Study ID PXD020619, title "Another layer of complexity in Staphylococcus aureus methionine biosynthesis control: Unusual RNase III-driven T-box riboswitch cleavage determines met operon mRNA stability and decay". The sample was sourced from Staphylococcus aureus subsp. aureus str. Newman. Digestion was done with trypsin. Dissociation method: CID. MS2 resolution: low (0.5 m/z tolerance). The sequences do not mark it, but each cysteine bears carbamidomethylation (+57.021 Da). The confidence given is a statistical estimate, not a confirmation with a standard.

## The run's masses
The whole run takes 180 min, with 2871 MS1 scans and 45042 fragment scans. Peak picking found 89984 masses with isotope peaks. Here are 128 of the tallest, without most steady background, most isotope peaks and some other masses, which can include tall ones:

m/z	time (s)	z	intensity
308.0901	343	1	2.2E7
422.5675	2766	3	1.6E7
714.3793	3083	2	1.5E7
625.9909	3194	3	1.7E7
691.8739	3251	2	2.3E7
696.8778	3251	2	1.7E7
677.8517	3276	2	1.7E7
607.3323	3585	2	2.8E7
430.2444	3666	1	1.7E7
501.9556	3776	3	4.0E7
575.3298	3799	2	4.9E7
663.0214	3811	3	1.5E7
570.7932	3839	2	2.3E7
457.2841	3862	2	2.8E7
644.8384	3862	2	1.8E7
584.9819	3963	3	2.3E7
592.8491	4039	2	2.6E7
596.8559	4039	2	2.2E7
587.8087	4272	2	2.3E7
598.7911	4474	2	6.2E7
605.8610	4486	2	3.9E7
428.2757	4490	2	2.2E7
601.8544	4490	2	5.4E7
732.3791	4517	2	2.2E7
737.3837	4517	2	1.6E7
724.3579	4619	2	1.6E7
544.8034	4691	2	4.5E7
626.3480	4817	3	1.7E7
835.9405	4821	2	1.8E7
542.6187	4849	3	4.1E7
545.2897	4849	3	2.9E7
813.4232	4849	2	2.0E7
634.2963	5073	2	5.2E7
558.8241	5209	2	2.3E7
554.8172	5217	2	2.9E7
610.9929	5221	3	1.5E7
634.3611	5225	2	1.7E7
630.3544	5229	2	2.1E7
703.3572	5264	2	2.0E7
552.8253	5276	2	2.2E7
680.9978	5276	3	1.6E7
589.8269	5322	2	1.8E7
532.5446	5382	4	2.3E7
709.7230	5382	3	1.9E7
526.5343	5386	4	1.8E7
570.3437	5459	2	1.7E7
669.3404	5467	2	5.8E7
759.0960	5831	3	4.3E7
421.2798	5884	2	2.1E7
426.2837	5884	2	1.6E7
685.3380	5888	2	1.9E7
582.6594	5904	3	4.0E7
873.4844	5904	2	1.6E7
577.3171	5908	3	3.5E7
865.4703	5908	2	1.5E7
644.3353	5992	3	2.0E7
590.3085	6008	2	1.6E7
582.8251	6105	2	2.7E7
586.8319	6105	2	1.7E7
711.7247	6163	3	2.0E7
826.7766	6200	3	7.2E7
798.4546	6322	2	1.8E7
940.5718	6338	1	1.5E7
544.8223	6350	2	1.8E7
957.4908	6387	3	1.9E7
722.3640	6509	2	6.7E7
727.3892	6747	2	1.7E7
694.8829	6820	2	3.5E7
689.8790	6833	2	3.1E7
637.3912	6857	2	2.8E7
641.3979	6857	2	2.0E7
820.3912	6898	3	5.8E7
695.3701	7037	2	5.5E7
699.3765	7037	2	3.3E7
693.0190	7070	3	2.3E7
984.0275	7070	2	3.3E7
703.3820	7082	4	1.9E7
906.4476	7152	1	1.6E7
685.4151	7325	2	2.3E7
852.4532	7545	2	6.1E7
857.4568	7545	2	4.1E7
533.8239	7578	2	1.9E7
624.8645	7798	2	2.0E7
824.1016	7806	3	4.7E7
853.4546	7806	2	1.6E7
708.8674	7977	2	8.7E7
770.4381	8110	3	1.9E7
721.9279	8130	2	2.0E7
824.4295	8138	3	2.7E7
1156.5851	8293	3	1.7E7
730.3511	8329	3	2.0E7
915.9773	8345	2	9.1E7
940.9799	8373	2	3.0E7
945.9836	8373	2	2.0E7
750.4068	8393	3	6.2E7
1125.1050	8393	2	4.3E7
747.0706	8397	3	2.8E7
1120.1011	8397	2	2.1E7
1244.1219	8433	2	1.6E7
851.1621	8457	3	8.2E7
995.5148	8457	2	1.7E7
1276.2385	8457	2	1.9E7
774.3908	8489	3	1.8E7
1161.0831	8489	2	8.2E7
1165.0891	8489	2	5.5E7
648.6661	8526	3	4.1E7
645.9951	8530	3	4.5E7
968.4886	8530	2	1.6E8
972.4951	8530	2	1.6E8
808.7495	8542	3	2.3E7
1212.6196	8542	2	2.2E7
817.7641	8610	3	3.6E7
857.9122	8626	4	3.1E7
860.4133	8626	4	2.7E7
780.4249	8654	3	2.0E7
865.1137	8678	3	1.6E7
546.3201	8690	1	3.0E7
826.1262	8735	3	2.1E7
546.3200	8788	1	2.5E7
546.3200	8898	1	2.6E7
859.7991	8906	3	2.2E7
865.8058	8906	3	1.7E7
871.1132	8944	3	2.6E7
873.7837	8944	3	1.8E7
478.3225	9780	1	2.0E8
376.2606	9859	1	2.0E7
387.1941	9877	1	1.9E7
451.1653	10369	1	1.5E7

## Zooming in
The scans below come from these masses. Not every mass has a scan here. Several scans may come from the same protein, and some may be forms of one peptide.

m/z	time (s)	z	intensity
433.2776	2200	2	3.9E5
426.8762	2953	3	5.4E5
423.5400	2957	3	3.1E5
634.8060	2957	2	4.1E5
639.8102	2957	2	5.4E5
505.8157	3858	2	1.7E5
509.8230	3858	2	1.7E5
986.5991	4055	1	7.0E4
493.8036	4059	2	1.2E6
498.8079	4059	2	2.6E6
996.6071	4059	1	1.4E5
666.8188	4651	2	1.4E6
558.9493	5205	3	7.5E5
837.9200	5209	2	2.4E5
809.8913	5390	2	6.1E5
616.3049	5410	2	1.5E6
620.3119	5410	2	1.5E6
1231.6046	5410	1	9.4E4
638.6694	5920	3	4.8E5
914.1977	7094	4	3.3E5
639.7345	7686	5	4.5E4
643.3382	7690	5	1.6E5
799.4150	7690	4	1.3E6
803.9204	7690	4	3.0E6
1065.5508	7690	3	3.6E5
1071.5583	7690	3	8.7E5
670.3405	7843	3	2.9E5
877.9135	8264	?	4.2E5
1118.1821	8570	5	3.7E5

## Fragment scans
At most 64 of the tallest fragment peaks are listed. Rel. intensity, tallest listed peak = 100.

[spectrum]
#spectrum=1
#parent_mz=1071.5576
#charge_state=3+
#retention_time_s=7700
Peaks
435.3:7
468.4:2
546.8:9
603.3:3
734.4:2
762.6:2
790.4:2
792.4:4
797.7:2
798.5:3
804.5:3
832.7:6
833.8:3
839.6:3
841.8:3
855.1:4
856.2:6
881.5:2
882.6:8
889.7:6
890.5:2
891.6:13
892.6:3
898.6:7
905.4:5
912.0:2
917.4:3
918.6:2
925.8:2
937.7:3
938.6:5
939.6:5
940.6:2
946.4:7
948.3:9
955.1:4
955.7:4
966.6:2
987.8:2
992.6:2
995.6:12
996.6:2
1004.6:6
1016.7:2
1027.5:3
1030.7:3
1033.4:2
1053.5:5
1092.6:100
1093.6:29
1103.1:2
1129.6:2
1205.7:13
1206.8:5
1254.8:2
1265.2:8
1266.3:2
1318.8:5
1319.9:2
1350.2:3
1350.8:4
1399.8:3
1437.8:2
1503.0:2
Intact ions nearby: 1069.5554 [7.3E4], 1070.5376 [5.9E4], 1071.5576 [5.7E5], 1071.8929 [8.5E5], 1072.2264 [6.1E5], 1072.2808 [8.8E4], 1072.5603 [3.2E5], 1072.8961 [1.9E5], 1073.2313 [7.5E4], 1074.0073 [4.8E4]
Leading candidate: VTVDVGIAEAK[+8.0142]PEDYDALLIPGGFSPDHLR[+10.0083] [99%]
From: Uncharacterized protein SAV1875 (SAV1875, P0A0K0)
Labelled peaks:
- 435.3: y_3
- 546.8: b_11(2+) or y_10(2+)
- 734.4: y_6
- 798.5: b_15(2+)
- 856.2: b_16(2+)
- 881.5: y_7
- 937.7: b_10-H2O
- 938.6: y_8
- 948.3: b_18(2+)
- 955.7: b_10
- 995.6: y_9
- 996.6: y_9+i
- 1092.6: y_10
- 1093.6: y_10+i
- 1205.7: y_11
- 1206.8: y_11+i
- 1265.2: y_23(2+)
- 1318.8: y_12
- 1319.9: y_12+i
- 1350.2: y_25(2+)
- 1399.8: y_26(2+)
- 1503.0: y_14

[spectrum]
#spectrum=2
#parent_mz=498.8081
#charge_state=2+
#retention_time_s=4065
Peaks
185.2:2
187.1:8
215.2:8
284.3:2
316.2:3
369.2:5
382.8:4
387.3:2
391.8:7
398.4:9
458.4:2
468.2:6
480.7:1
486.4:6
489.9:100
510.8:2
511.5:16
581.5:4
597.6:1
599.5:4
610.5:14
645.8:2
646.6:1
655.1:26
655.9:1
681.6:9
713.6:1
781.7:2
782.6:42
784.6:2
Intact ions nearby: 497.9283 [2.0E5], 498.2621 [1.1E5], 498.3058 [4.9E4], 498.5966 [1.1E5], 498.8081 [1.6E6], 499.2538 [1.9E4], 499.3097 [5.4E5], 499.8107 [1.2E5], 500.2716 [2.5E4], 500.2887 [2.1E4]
Leading candidate: TLTAVLNVR[+10.0083] [99%]
From: Uncharacterized protein SAV1875 (SAV1875, P0A0K0)
Labelled peaks:
- 187.1: a_2
- 215.2: b_2
- 284.3: y_2
- 316.2: b_3
- 369.2: b_4-H2O
- 382.8: y_7-H2O(2+)
- 387.3: b_4
- 391.8: y_7(2+)
- 398.4: y_3
- 486.4: b_5
- 489.9: prec-H2O(2+)
- 511.5: y_4
- 581.5: b_6-H2O
- 599.5: b_6
- 610.5: y_5
- 681.6: y_6
- 713.6: b_7
- 782.6: y_7
- 784.6: a_8

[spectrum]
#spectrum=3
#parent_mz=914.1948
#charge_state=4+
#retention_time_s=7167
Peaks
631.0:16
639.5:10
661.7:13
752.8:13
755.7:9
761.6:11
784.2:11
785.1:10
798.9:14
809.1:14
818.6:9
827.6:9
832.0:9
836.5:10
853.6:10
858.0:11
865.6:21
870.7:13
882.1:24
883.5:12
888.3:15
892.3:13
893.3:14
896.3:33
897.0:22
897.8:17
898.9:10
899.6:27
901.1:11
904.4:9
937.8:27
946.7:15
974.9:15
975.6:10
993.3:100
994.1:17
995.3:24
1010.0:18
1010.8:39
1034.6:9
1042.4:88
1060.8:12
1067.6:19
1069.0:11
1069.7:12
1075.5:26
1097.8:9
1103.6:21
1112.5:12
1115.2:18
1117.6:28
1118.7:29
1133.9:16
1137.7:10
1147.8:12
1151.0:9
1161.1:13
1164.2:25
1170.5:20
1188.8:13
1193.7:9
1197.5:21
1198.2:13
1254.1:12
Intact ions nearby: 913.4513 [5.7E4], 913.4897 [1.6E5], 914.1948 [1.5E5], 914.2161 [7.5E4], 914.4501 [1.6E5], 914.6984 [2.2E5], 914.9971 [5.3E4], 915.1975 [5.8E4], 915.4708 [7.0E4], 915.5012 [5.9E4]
Leading candidate: SIEAHPN[+0.9840]ATVQFNHEVVDFEQLSNGQWEVTVK [50%]; or SIEAHPNATVQFN[+0.9840]HEVVDFEQLSNGQWEVTVK [5%]; or SIEAHPNATVQ[+0.9840]FNHEVVDFEQLSNGQWEVTVK [5%]
From: Probable malate:quinone oxidoreductase 2 (mqo2, P65424), if the peptide is right
Labelled peaks (top candidate):
- 761.6: y_6
- 888.3: b_16(2+)
- 904.4: b_9-H2O
- 946.7: y_8
- 1069.0: b_19(2+)
- 1197.5: b_21(2+)
- 1254.1: b_22(2+)

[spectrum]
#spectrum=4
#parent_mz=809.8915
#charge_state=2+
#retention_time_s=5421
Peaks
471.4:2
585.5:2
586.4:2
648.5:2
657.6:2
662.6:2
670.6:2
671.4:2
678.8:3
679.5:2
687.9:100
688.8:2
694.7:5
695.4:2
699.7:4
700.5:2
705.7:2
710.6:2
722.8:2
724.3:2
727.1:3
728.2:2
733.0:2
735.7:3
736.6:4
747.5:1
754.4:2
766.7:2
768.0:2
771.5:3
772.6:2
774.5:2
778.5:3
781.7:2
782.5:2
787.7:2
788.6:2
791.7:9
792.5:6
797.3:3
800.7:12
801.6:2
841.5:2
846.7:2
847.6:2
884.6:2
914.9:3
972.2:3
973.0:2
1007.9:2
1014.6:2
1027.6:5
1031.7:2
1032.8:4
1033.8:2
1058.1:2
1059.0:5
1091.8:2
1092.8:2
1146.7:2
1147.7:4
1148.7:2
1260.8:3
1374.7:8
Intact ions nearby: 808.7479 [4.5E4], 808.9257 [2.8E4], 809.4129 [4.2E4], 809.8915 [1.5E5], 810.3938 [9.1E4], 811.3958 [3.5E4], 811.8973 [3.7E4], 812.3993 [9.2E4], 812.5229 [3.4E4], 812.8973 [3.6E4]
Leading candidate: MIPSYGESLIEDEK[+8.0142] [40%]
From: Probable malate:quinone oxidoreductase 2 (mqo2, P65424), if the peptide is right
Labelled peaks:
- 687.9: y_12(2+)
- 736.6: y_6-H2O
- 778.5: b_7
- 800.7: prec-H2O(2+)
- 841.5: y_7
- 1027.6: y_9
- 1091.8: b_10
- 1092.8: b_10+i
- 1374.7: y_12

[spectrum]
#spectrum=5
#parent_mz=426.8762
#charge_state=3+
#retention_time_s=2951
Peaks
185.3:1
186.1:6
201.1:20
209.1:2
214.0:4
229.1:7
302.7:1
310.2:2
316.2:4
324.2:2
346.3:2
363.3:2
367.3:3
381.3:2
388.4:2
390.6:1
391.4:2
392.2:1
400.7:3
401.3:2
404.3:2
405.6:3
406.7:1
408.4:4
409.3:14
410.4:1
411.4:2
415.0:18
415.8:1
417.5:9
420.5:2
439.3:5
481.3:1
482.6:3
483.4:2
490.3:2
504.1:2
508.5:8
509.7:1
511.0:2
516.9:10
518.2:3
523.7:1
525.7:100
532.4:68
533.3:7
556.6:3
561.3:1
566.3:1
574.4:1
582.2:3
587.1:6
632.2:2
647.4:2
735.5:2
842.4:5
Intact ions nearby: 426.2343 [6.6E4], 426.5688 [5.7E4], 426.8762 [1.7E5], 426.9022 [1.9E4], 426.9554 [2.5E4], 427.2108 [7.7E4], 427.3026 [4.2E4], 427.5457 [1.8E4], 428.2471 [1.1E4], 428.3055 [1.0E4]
Leading candidate: DIAHPINSDMR[+10.0083] [99%]
From: Putative septation protein SpoVG (spoVG, A6QEF1)
Labelled peaks:
- 201.1: a_2
- 229.1: b_2
- 316.2: y_2
- 409.3: a_4
- 516.9: y_9-H2O(2+)
- 518.2: y_4
- 525.7: y_9(2+)
- 632.2: y_5
- 647.4: b_6
- 842.4: y_7

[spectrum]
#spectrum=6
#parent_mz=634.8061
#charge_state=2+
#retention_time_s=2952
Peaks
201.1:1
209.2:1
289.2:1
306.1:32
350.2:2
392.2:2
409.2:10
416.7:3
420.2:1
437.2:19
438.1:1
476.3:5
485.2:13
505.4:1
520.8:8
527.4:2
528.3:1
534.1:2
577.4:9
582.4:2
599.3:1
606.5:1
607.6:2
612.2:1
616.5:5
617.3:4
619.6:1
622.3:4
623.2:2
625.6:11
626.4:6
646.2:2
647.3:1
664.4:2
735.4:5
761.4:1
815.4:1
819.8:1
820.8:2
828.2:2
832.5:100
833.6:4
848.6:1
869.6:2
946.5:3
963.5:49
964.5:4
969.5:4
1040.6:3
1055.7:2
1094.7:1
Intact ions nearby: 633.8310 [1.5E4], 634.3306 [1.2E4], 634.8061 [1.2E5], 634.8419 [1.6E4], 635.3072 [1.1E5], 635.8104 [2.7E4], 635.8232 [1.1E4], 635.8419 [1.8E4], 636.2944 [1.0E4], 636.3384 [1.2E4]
Against scan 5, the neutral mass is about 10.01 Da lighter. Shifted by that mass, divided by the ion's charge: that scan's y_2 to 306.1, y_5 to 622.3, y_7 to 832.5, y_9(2+) to 520.8.
Leading candidate: DIAHPINSDMR [99%]
From: Putative septation protein SpoVG (spoVG, A6QEF1)
Labelled peaks:
- 306.1: y_2
- 409.2: a_4
- 416.7: y_7(2+)
- 437.2: b_4
- 438.1: b_4+i
- 476.3: y_8-H2O(2+)
- 485.2: y_8(2+)
- 520.8: y_9(2+)
- 577.4: y_10(2+)
- 622.3: y_5
- 623.2: y_5+i
- 625.6: prec-H2O(2+)
- 735.4: y_6
- 832.5: y_7
- 833.6: y_7+i
- 946.5: b_9-NH3
- 963.5: b_9
- 964.5: b_9+i
- 969.5: y_8
- 1040.6: y_9

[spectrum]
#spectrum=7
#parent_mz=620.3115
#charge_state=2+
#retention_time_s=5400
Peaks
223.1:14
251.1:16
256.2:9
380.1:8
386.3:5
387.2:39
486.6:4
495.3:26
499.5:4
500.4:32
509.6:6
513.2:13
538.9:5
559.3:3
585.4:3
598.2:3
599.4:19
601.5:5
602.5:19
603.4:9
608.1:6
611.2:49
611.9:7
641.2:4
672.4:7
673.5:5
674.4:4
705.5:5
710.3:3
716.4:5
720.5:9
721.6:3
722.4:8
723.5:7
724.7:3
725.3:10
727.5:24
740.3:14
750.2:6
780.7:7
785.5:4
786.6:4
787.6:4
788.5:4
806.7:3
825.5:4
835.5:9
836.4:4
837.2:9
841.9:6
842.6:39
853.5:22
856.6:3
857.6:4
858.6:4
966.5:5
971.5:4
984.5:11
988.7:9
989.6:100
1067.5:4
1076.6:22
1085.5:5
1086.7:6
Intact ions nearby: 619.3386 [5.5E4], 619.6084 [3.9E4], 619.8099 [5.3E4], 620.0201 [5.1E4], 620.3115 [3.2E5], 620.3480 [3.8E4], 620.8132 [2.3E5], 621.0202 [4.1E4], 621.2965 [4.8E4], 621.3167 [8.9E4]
Leading candidate: YSFDQVIMTK[+8.0142] [99%]
From: Probable malate:quinone oxidoreductase 2 (mqo2, P65424)
Labelled peaks:
- 223.1: a_2
- 251.1: b_2
- 256.2: y_2
- 380.1: b_3-H2O
- 387.2: y_3
- 495.3: b_4-H2O or y_8(2+)
- 500.4: y_4
- 513.2: b_4
- 538.9: y_9(2+)
- 599.4: y_5
- 611.2: prec-H2O(2+)
- 641.2: b_5
- 722.4: b_6-H2O
- 727.5: y_6
- 740.3: b_6
- 835.5: b_7-H2O
- 842.6: y_7
- 853.5: b_7
- 966.5: b_8-H2O
- 971.5: y_8-H2O
- 984.5: b_8
- 989.6: y_8
- 1067.5: b_9-H2O
- 1076.6: y_9
- 1085.5: b_9

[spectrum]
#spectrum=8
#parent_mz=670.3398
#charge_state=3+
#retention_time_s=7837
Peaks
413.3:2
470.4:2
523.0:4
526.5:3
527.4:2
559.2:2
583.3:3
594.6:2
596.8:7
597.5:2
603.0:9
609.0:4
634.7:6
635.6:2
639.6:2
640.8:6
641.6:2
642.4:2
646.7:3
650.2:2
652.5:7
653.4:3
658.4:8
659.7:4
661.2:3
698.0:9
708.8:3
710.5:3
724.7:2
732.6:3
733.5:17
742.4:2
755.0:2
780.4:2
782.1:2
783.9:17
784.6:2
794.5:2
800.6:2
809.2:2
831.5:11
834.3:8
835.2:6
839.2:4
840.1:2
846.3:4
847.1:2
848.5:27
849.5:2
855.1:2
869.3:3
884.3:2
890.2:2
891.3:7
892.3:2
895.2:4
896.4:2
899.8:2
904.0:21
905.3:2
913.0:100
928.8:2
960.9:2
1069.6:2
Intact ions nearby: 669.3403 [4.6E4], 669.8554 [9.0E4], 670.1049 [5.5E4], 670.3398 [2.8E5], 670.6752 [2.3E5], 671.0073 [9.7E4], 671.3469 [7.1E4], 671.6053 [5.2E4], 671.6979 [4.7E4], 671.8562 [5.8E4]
Leading candidate: AIEETANDIIHYIEQNK[+8.0142] [99%]
From: Putative pyruvate, phosphate dikinase regulatory protein (NWMN_1466, A6QHA6) (or a close relative)
Labelled peaks:
- 583.3: y_9(2+)
- 603.0: y_15-H2O(3+)
- 698.0: y_11(2+)
- 733.5: y_12(2+) or b_13-H2O(2+)
- 783.9: y_13(2+)
- 848.5: y_14(2+)
- 904.0: y_15-H2O(2+)
- 913.0: y_15(2+)

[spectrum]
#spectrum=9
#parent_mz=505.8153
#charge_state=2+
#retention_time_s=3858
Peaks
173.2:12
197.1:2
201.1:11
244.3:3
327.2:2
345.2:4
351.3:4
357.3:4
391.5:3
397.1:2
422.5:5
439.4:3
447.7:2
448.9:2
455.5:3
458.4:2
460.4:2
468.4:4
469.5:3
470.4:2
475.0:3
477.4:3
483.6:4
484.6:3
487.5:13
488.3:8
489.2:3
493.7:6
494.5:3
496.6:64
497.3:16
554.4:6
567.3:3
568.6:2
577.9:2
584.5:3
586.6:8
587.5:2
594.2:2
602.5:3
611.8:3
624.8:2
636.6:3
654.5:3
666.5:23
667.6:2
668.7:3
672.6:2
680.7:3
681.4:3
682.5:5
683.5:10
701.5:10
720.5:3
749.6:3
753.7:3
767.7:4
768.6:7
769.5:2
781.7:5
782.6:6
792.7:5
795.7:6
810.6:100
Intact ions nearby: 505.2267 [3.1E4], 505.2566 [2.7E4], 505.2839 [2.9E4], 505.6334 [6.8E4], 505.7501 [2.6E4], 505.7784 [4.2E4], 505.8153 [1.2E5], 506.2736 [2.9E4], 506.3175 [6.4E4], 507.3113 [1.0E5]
Leading candidate: TVGSPLVLPK [98%]
From: NAD kinase (nadK, A6QFL7)
Labelled peaks:
- 173.2: a_2
- 201.1: b_2
- 244.3: y_2
- 327.2: b_4-H2O
- 345.2: b_4
- 357.3: y_3
- 496.6: prec-H2O(2+)
- 654.5: b_7
- 666.5: y_6
- 667.6: y_6+i
- 749.6: b_8-H2O
- 792.7: y_8-H2O
- 810.6: y_8

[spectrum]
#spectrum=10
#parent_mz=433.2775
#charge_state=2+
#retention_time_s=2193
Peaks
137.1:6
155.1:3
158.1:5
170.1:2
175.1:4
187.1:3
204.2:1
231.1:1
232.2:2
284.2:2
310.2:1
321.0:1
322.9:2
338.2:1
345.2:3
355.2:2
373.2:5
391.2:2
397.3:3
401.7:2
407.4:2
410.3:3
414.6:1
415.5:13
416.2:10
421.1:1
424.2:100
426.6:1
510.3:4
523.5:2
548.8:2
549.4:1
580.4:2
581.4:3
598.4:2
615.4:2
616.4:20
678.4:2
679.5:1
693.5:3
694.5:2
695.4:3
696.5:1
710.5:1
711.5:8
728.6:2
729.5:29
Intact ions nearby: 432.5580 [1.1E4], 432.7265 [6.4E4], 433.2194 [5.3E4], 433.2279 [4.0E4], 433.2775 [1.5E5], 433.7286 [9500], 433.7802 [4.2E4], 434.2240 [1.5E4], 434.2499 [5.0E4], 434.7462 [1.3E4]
Leading candidate: K[+8.0142]FLNSLK[+8.0142] [99%]
From: Uncharacterized protein (G0Y35_10345, A0A6G4JJE7)
Labelled peaks:
- 137.1: y_1-H2O
- 155.1: y_1
- 355.2: y_3
- 397.3: b_3
- 424.2: prec-H2O(2+)
- 581.4: b_5-NH3
- 598.4: b_5
- 693.5: b_6-H2O
- 729.5: y_6

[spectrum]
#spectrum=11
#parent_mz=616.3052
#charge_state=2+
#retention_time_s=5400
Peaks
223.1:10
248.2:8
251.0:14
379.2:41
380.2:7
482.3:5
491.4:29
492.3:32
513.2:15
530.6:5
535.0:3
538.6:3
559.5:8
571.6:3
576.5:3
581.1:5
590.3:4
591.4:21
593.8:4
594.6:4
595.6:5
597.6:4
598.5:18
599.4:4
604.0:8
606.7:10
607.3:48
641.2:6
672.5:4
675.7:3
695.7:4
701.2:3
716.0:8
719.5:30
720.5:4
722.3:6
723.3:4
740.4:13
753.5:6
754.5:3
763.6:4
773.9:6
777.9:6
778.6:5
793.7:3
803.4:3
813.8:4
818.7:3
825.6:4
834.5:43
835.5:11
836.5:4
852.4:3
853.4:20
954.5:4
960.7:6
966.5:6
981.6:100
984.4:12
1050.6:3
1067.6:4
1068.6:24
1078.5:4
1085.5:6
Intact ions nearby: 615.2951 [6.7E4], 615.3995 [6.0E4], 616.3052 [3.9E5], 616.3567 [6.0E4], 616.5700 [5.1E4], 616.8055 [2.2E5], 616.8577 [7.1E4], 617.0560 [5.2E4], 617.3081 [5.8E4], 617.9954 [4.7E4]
Against scan 7, the neutral mass is about 8.01 Da lighter. Shared peaks include that scan's b_2, b_4, b_5, b_6, b_7, b_8 and b_9. Shifted by that mass: scan 7's y_2 to 248.2, y_3 to 379.2, y_4 to 492.3, y_5 to 591.4, y_6 to 719.5.
Leading candidate: YSFDQVIMTK [99%]
From: Probable malate:quinone oxidoreductase 2 (mqo2, P65424)
Labelled peaks:
- 223.1: a_2
- 248.2: y_2
- 251.0: b_2
- 379.2: y_3
- 491.4: y_8(2+)
- 492.3: y_4
- 513.2: b_4
- 591.4: y_5
- 607.3: prec-H2O(2+)
- 641.2: b_5
- 719.5: y_6
- 720.5: y_6+i
- 722.3: b_6-H2O
- 740.4: b_6
- 834.5: y_7
- 835.5: y_7+i
- 853.4: b_7
- 966.5: b_8-H2O
- 981.6: y_8
- 984.4: b_8
- 1050.6: y_9-H2O
- 1068.6: y_9
- 1085.5: b_9

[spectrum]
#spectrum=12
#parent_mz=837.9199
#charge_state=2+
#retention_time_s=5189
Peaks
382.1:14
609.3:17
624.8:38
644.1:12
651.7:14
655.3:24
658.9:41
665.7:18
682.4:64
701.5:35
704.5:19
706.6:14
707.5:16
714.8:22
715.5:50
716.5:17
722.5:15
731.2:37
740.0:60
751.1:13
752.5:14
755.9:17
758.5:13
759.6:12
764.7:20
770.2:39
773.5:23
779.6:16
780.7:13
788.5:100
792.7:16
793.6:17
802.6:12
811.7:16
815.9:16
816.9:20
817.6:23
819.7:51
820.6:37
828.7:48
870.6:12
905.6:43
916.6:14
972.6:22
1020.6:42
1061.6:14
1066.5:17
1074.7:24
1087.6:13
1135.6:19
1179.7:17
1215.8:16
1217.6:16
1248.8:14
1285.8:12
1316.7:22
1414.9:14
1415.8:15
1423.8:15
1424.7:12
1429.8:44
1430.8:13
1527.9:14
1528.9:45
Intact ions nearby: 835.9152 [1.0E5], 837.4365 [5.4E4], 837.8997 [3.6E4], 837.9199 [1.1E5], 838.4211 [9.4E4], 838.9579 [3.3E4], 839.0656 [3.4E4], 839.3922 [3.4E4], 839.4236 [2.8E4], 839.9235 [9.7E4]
Leading candidate: VPDDLDDFNREIVK [99%]
From: Uncharacterized protein SAV1875 (SAV1875, P0A0K0)
Labelled peaks:
- 624.8: y_10(2+)
- 655.3: b_6
- 658.9: b_11(2+)
- 682.4: y_11(2+)
- 715.5: b_12(2+)
- 740.0: y_12(2+)
- 752.5: b_7-H2O
- 758.5: y_6
- 770.2: b_7
- 788.5: y_13(2+)
- 828.7: prec-H2O(2+)
- 905.6: y_7
- 1020.6: y_8
- 1135.6: y_9
- 1248.8: y_10
- 1316.7: b_11
- 1429.8: b_12
- 1430.8: b_12+i
- 1528.9: b_13

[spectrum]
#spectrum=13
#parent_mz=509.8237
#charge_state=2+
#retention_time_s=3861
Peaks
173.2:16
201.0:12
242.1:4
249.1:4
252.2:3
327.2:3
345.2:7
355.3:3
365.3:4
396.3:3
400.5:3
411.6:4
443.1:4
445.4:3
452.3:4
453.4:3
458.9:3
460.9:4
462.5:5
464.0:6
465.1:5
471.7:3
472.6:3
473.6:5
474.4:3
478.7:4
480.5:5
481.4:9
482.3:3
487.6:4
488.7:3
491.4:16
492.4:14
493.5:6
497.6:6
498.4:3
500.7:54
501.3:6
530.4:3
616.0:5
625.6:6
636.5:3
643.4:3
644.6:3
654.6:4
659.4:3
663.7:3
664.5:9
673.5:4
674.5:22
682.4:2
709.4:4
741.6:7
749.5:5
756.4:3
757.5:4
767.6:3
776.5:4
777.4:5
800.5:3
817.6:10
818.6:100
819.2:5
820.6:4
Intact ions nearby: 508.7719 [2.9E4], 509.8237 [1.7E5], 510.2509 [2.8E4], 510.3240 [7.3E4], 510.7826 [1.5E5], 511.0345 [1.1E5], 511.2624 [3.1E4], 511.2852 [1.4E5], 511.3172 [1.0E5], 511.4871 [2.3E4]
Compared with scan 9, this peptide measures about 8.02 Da heavier. Shared peaks include that scan's b_2 and b_4. Shifted by that mass: that scan's y_2 to 252.2, y_3 to 365.3, y_6 to 674.5, y_8 to 818.6.
Leading candidate: TVGSPLVLPK[+8.0142] [98%]
From: NAD kinase (nadK, A6QFL7)
Labelled peaks:
- 173.2: a_2
- 201.0: b_2
- 252.2: y_2
- 327.2: b_4-H2O
- 345.2: b_4
- 365.3: y_3
- 500.7: prec-H2O(2+)
- 674.5: y_6
- 749.5: b_8-H2O
- 767.6: b_8
- 818.6: y_8

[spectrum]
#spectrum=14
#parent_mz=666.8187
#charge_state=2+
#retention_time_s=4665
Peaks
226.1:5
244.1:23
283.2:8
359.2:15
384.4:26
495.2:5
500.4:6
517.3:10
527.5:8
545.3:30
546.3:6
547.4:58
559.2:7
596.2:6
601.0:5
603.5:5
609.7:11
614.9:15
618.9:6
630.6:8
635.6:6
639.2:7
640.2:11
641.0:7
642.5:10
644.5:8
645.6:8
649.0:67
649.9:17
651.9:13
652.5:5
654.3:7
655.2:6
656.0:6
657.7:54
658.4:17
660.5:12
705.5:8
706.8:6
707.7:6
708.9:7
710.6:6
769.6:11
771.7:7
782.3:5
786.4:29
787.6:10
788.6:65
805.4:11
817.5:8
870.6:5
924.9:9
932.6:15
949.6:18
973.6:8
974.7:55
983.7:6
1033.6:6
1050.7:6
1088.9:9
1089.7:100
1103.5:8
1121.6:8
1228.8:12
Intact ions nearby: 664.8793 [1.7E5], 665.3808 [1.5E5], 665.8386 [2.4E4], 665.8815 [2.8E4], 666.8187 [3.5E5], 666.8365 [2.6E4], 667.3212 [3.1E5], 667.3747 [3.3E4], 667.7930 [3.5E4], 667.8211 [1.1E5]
Leading candidate: NEDWQLYTAGK[+8.0142] [99%]
From: Probable malate:quinone oxidoreductase 2 (mqo2, P65424)
Labelled peaks:
- 226.1: b_2-H2O
- 244.1: b_2
- 283.2: y_3
- 359.2: b_3
- 384.4: y_4
- 517.3: a_4
- 527.5: b_4-H2O
- 545.3: b_4
- 546.3: b_4+i
- 547.4: y_5
- 642.5: y_6-H2O
- 657.7: prec-H2O(2+)
- 660.5: y_6
- 769.6: b_6-NH3
- 786.4: b_6
- 788.6: y_7
- 932.6: b_7-NH3
- 949.6: b_7
- 974.7: y_8
- 1033.6: b_8-NH3
- 1050.7: b_8
- 1089.7: y_9
- 1103.5: b_9-H2O
- 1121.6: b_9

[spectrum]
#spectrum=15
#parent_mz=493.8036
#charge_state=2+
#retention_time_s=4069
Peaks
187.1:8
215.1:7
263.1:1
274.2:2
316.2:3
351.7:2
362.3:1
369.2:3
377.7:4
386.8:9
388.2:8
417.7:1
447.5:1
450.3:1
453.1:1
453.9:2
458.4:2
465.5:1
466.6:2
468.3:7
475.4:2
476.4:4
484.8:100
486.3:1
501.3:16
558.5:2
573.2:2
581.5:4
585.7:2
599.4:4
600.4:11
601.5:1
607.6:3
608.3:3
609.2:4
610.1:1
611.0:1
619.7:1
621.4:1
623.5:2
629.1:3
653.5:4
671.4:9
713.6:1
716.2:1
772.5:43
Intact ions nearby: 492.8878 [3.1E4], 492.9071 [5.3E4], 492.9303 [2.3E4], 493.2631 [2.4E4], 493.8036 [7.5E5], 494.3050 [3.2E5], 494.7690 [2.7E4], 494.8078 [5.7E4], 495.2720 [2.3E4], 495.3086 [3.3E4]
Against scan 2, the neutral mass is about 10.01 Da lighter. Shared peaks include that scan's b_2, b_3 and b_6. Moved by the same mass: that scan's y_3 to 388.2, y_4 to 501.3, y_5 to 600.4, y_6 to 671.4, y_7 to 772.5.
Leading candidate: TLTAVLNVR [99%]
From: Uncharacterized protein SAV1875 (SAV1875, P0A0K0)
Labelled peaks:
- 187.1: a_2
- 215.1: b_2
- 316.2: b_3
- 369.2: b_4-H2O
- 377.7: y_7-H2O(2+)
- 386.8: y_7(2+)
- 388.2: y_3
- 468.3: b_5-H2O
- 484.8: prec-H2O(2+)
- 501.3: y_4
- 581.5: b_6-H2O
- 599.4: b_6
- 600.4: y_5
- 601.5: y_5+i
- 671.4: y_6
- 772.5: y_7

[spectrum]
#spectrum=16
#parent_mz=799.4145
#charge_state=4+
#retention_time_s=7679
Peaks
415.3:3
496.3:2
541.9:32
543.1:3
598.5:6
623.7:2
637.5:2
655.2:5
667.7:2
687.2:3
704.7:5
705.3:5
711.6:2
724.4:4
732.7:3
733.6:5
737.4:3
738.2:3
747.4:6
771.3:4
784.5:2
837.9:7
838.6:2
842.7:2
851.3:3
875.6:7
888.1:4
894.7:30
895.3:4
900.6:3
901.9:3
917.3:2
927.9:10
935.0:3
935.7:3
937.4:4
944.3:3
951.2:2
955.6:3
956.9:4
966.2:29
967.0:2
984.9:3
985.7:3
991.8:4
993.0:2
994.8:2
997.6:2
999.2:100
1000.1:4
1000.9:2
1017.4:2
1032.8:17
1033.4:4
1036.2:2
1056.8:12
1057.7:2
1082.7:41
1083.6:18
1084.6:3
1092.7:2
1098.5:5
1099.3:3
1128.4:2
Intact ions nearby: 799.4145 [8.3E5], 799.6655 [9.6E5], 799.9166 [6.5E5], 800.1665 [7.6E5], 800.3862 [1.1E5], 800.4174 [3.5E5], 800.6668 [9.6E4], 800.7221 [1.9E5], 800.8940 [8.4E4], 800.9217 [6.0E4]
Leading candidate: VTVDVGIAEAKPEDYDALLIPGGFSPDHLR [99%]
From: Uncharacterized protein SAV1875 (SAV1875, P0A0K0)
Labelled peaks:
- 415.3: b_4
- 541.9: y_10(2+)
- 724.4: y_6
- 894.7: y_25(3+)
- 927.9: y_26(3+)
- 955.6: b_10
- 966.2: y_27(3+)
- 999.2: y_28(3+) or y_18-H2O(2+)
- 1032.8: y_29(3+)
- 1056.8: y_19(2+)
- 1082.7: y_10

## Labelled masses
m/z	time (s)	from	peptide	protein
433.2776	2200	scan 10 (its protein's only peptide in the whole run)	K[+8.0142]FLNSLK[+8.0142]	Uncharacterized protein (A0A6G4JJE7) (rests on one peptide)
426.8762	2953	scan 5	DIAHPINSDMR[+10.0083]	spoVG
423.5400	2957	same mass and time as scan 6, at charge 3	DIAHPINSDMR	spoVG
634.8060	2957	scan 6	DIAHPINSDMR	spoVG
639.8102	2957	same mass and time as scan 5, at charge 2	DIAHPINSDMR[+10.0083]	spoVG
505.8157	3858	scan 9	TVGSPLVLPK	nadK
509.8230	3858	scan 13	TVGSPLVLPK[+8.0142]	nadK
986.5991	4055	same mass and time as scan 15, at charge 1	TLTAVLNVR	SAV1875
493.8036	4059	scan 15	TLTAVLNVR	SAV1875
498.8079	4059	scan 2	TLTAVLNVR[+10.0083]	SAV1875
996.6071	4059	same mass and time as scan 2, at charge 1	TLTAVLNVR[+10.0083]	SAV1875
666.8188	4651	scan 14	NEDWQLYTAGK[+8.0142]	mqo2
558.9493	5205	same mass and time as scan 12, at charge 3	VPDDLDDFNREIVK	SAV1875
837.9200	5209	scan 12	VPDDLDDFNREIVK	SAV1875
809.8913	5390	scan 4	MIPSYGESLIEDEK[+8.0142] (only a guess)	mqo2, if the peptide is right
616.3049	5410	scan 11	YSFDQVIMTK	mqo2
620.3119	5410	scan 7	YSFDQVIMTK[+8.0142]	mqo2
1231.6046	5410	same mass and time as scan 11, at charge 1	YSFDQVIMTK	mqo2
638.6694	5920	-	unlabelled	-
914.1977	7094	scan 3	SIEAHPN[+0.9840]ATVQFNHEVVDFEQLSNGQWEVTVK (only a guess)	mqo2, if the peptide is right
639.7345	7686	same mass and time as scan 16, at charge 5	VTVDVGIAEAKPEDYDALLIPGGFSPDHLR	SAV1875
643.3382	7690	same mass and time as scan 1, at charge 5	VTVDVGIAEAK[+8.0142]PEDYDALLIPGGFSPDHLR[+10.0083]	SAV1875
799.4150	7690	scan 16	VTVDVGIAEAKPEDYDALLIPGGFSPDHLR	SAV1875
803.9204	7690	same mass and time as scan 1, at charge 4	VTVDVGIAEAK[+8.0142]PEDYDALLIPGGFSPDHLR[+10.0083]	SAV1875
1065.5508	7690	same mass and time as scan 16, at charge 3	VTVDVGIAEAKPEDYDALLIPGGFSPDHLR	SAV1875
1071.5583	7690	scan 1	VTVDVGIAEAK[+8.0142]PEDYDALLIPGGFSPDHLR[+10.0083]	SAV1875
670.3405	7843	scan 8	AIEETANDIIHYIEQNK[+8.0142]	NWMN_1466 (or a close relative)
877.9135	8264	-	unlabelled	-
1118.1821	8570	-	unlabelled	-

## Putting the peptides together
- Scans 1, 2, 12, 15 and 16: 3 peptides of Uncharacterized protein SAV1875 (SAV1875, P0A0K0). These scans cover residues 51-80, 121-129 and 155-168 of its 171 residues.
- Scans 7, 11 and 14: 2 peptides of Probable malate:quinone oxidoreductase 2 (mqo2, P65424). These scans cover residues 361-370 and 386-396 of its 498 residues. Scans 3 and 4 may belong here too.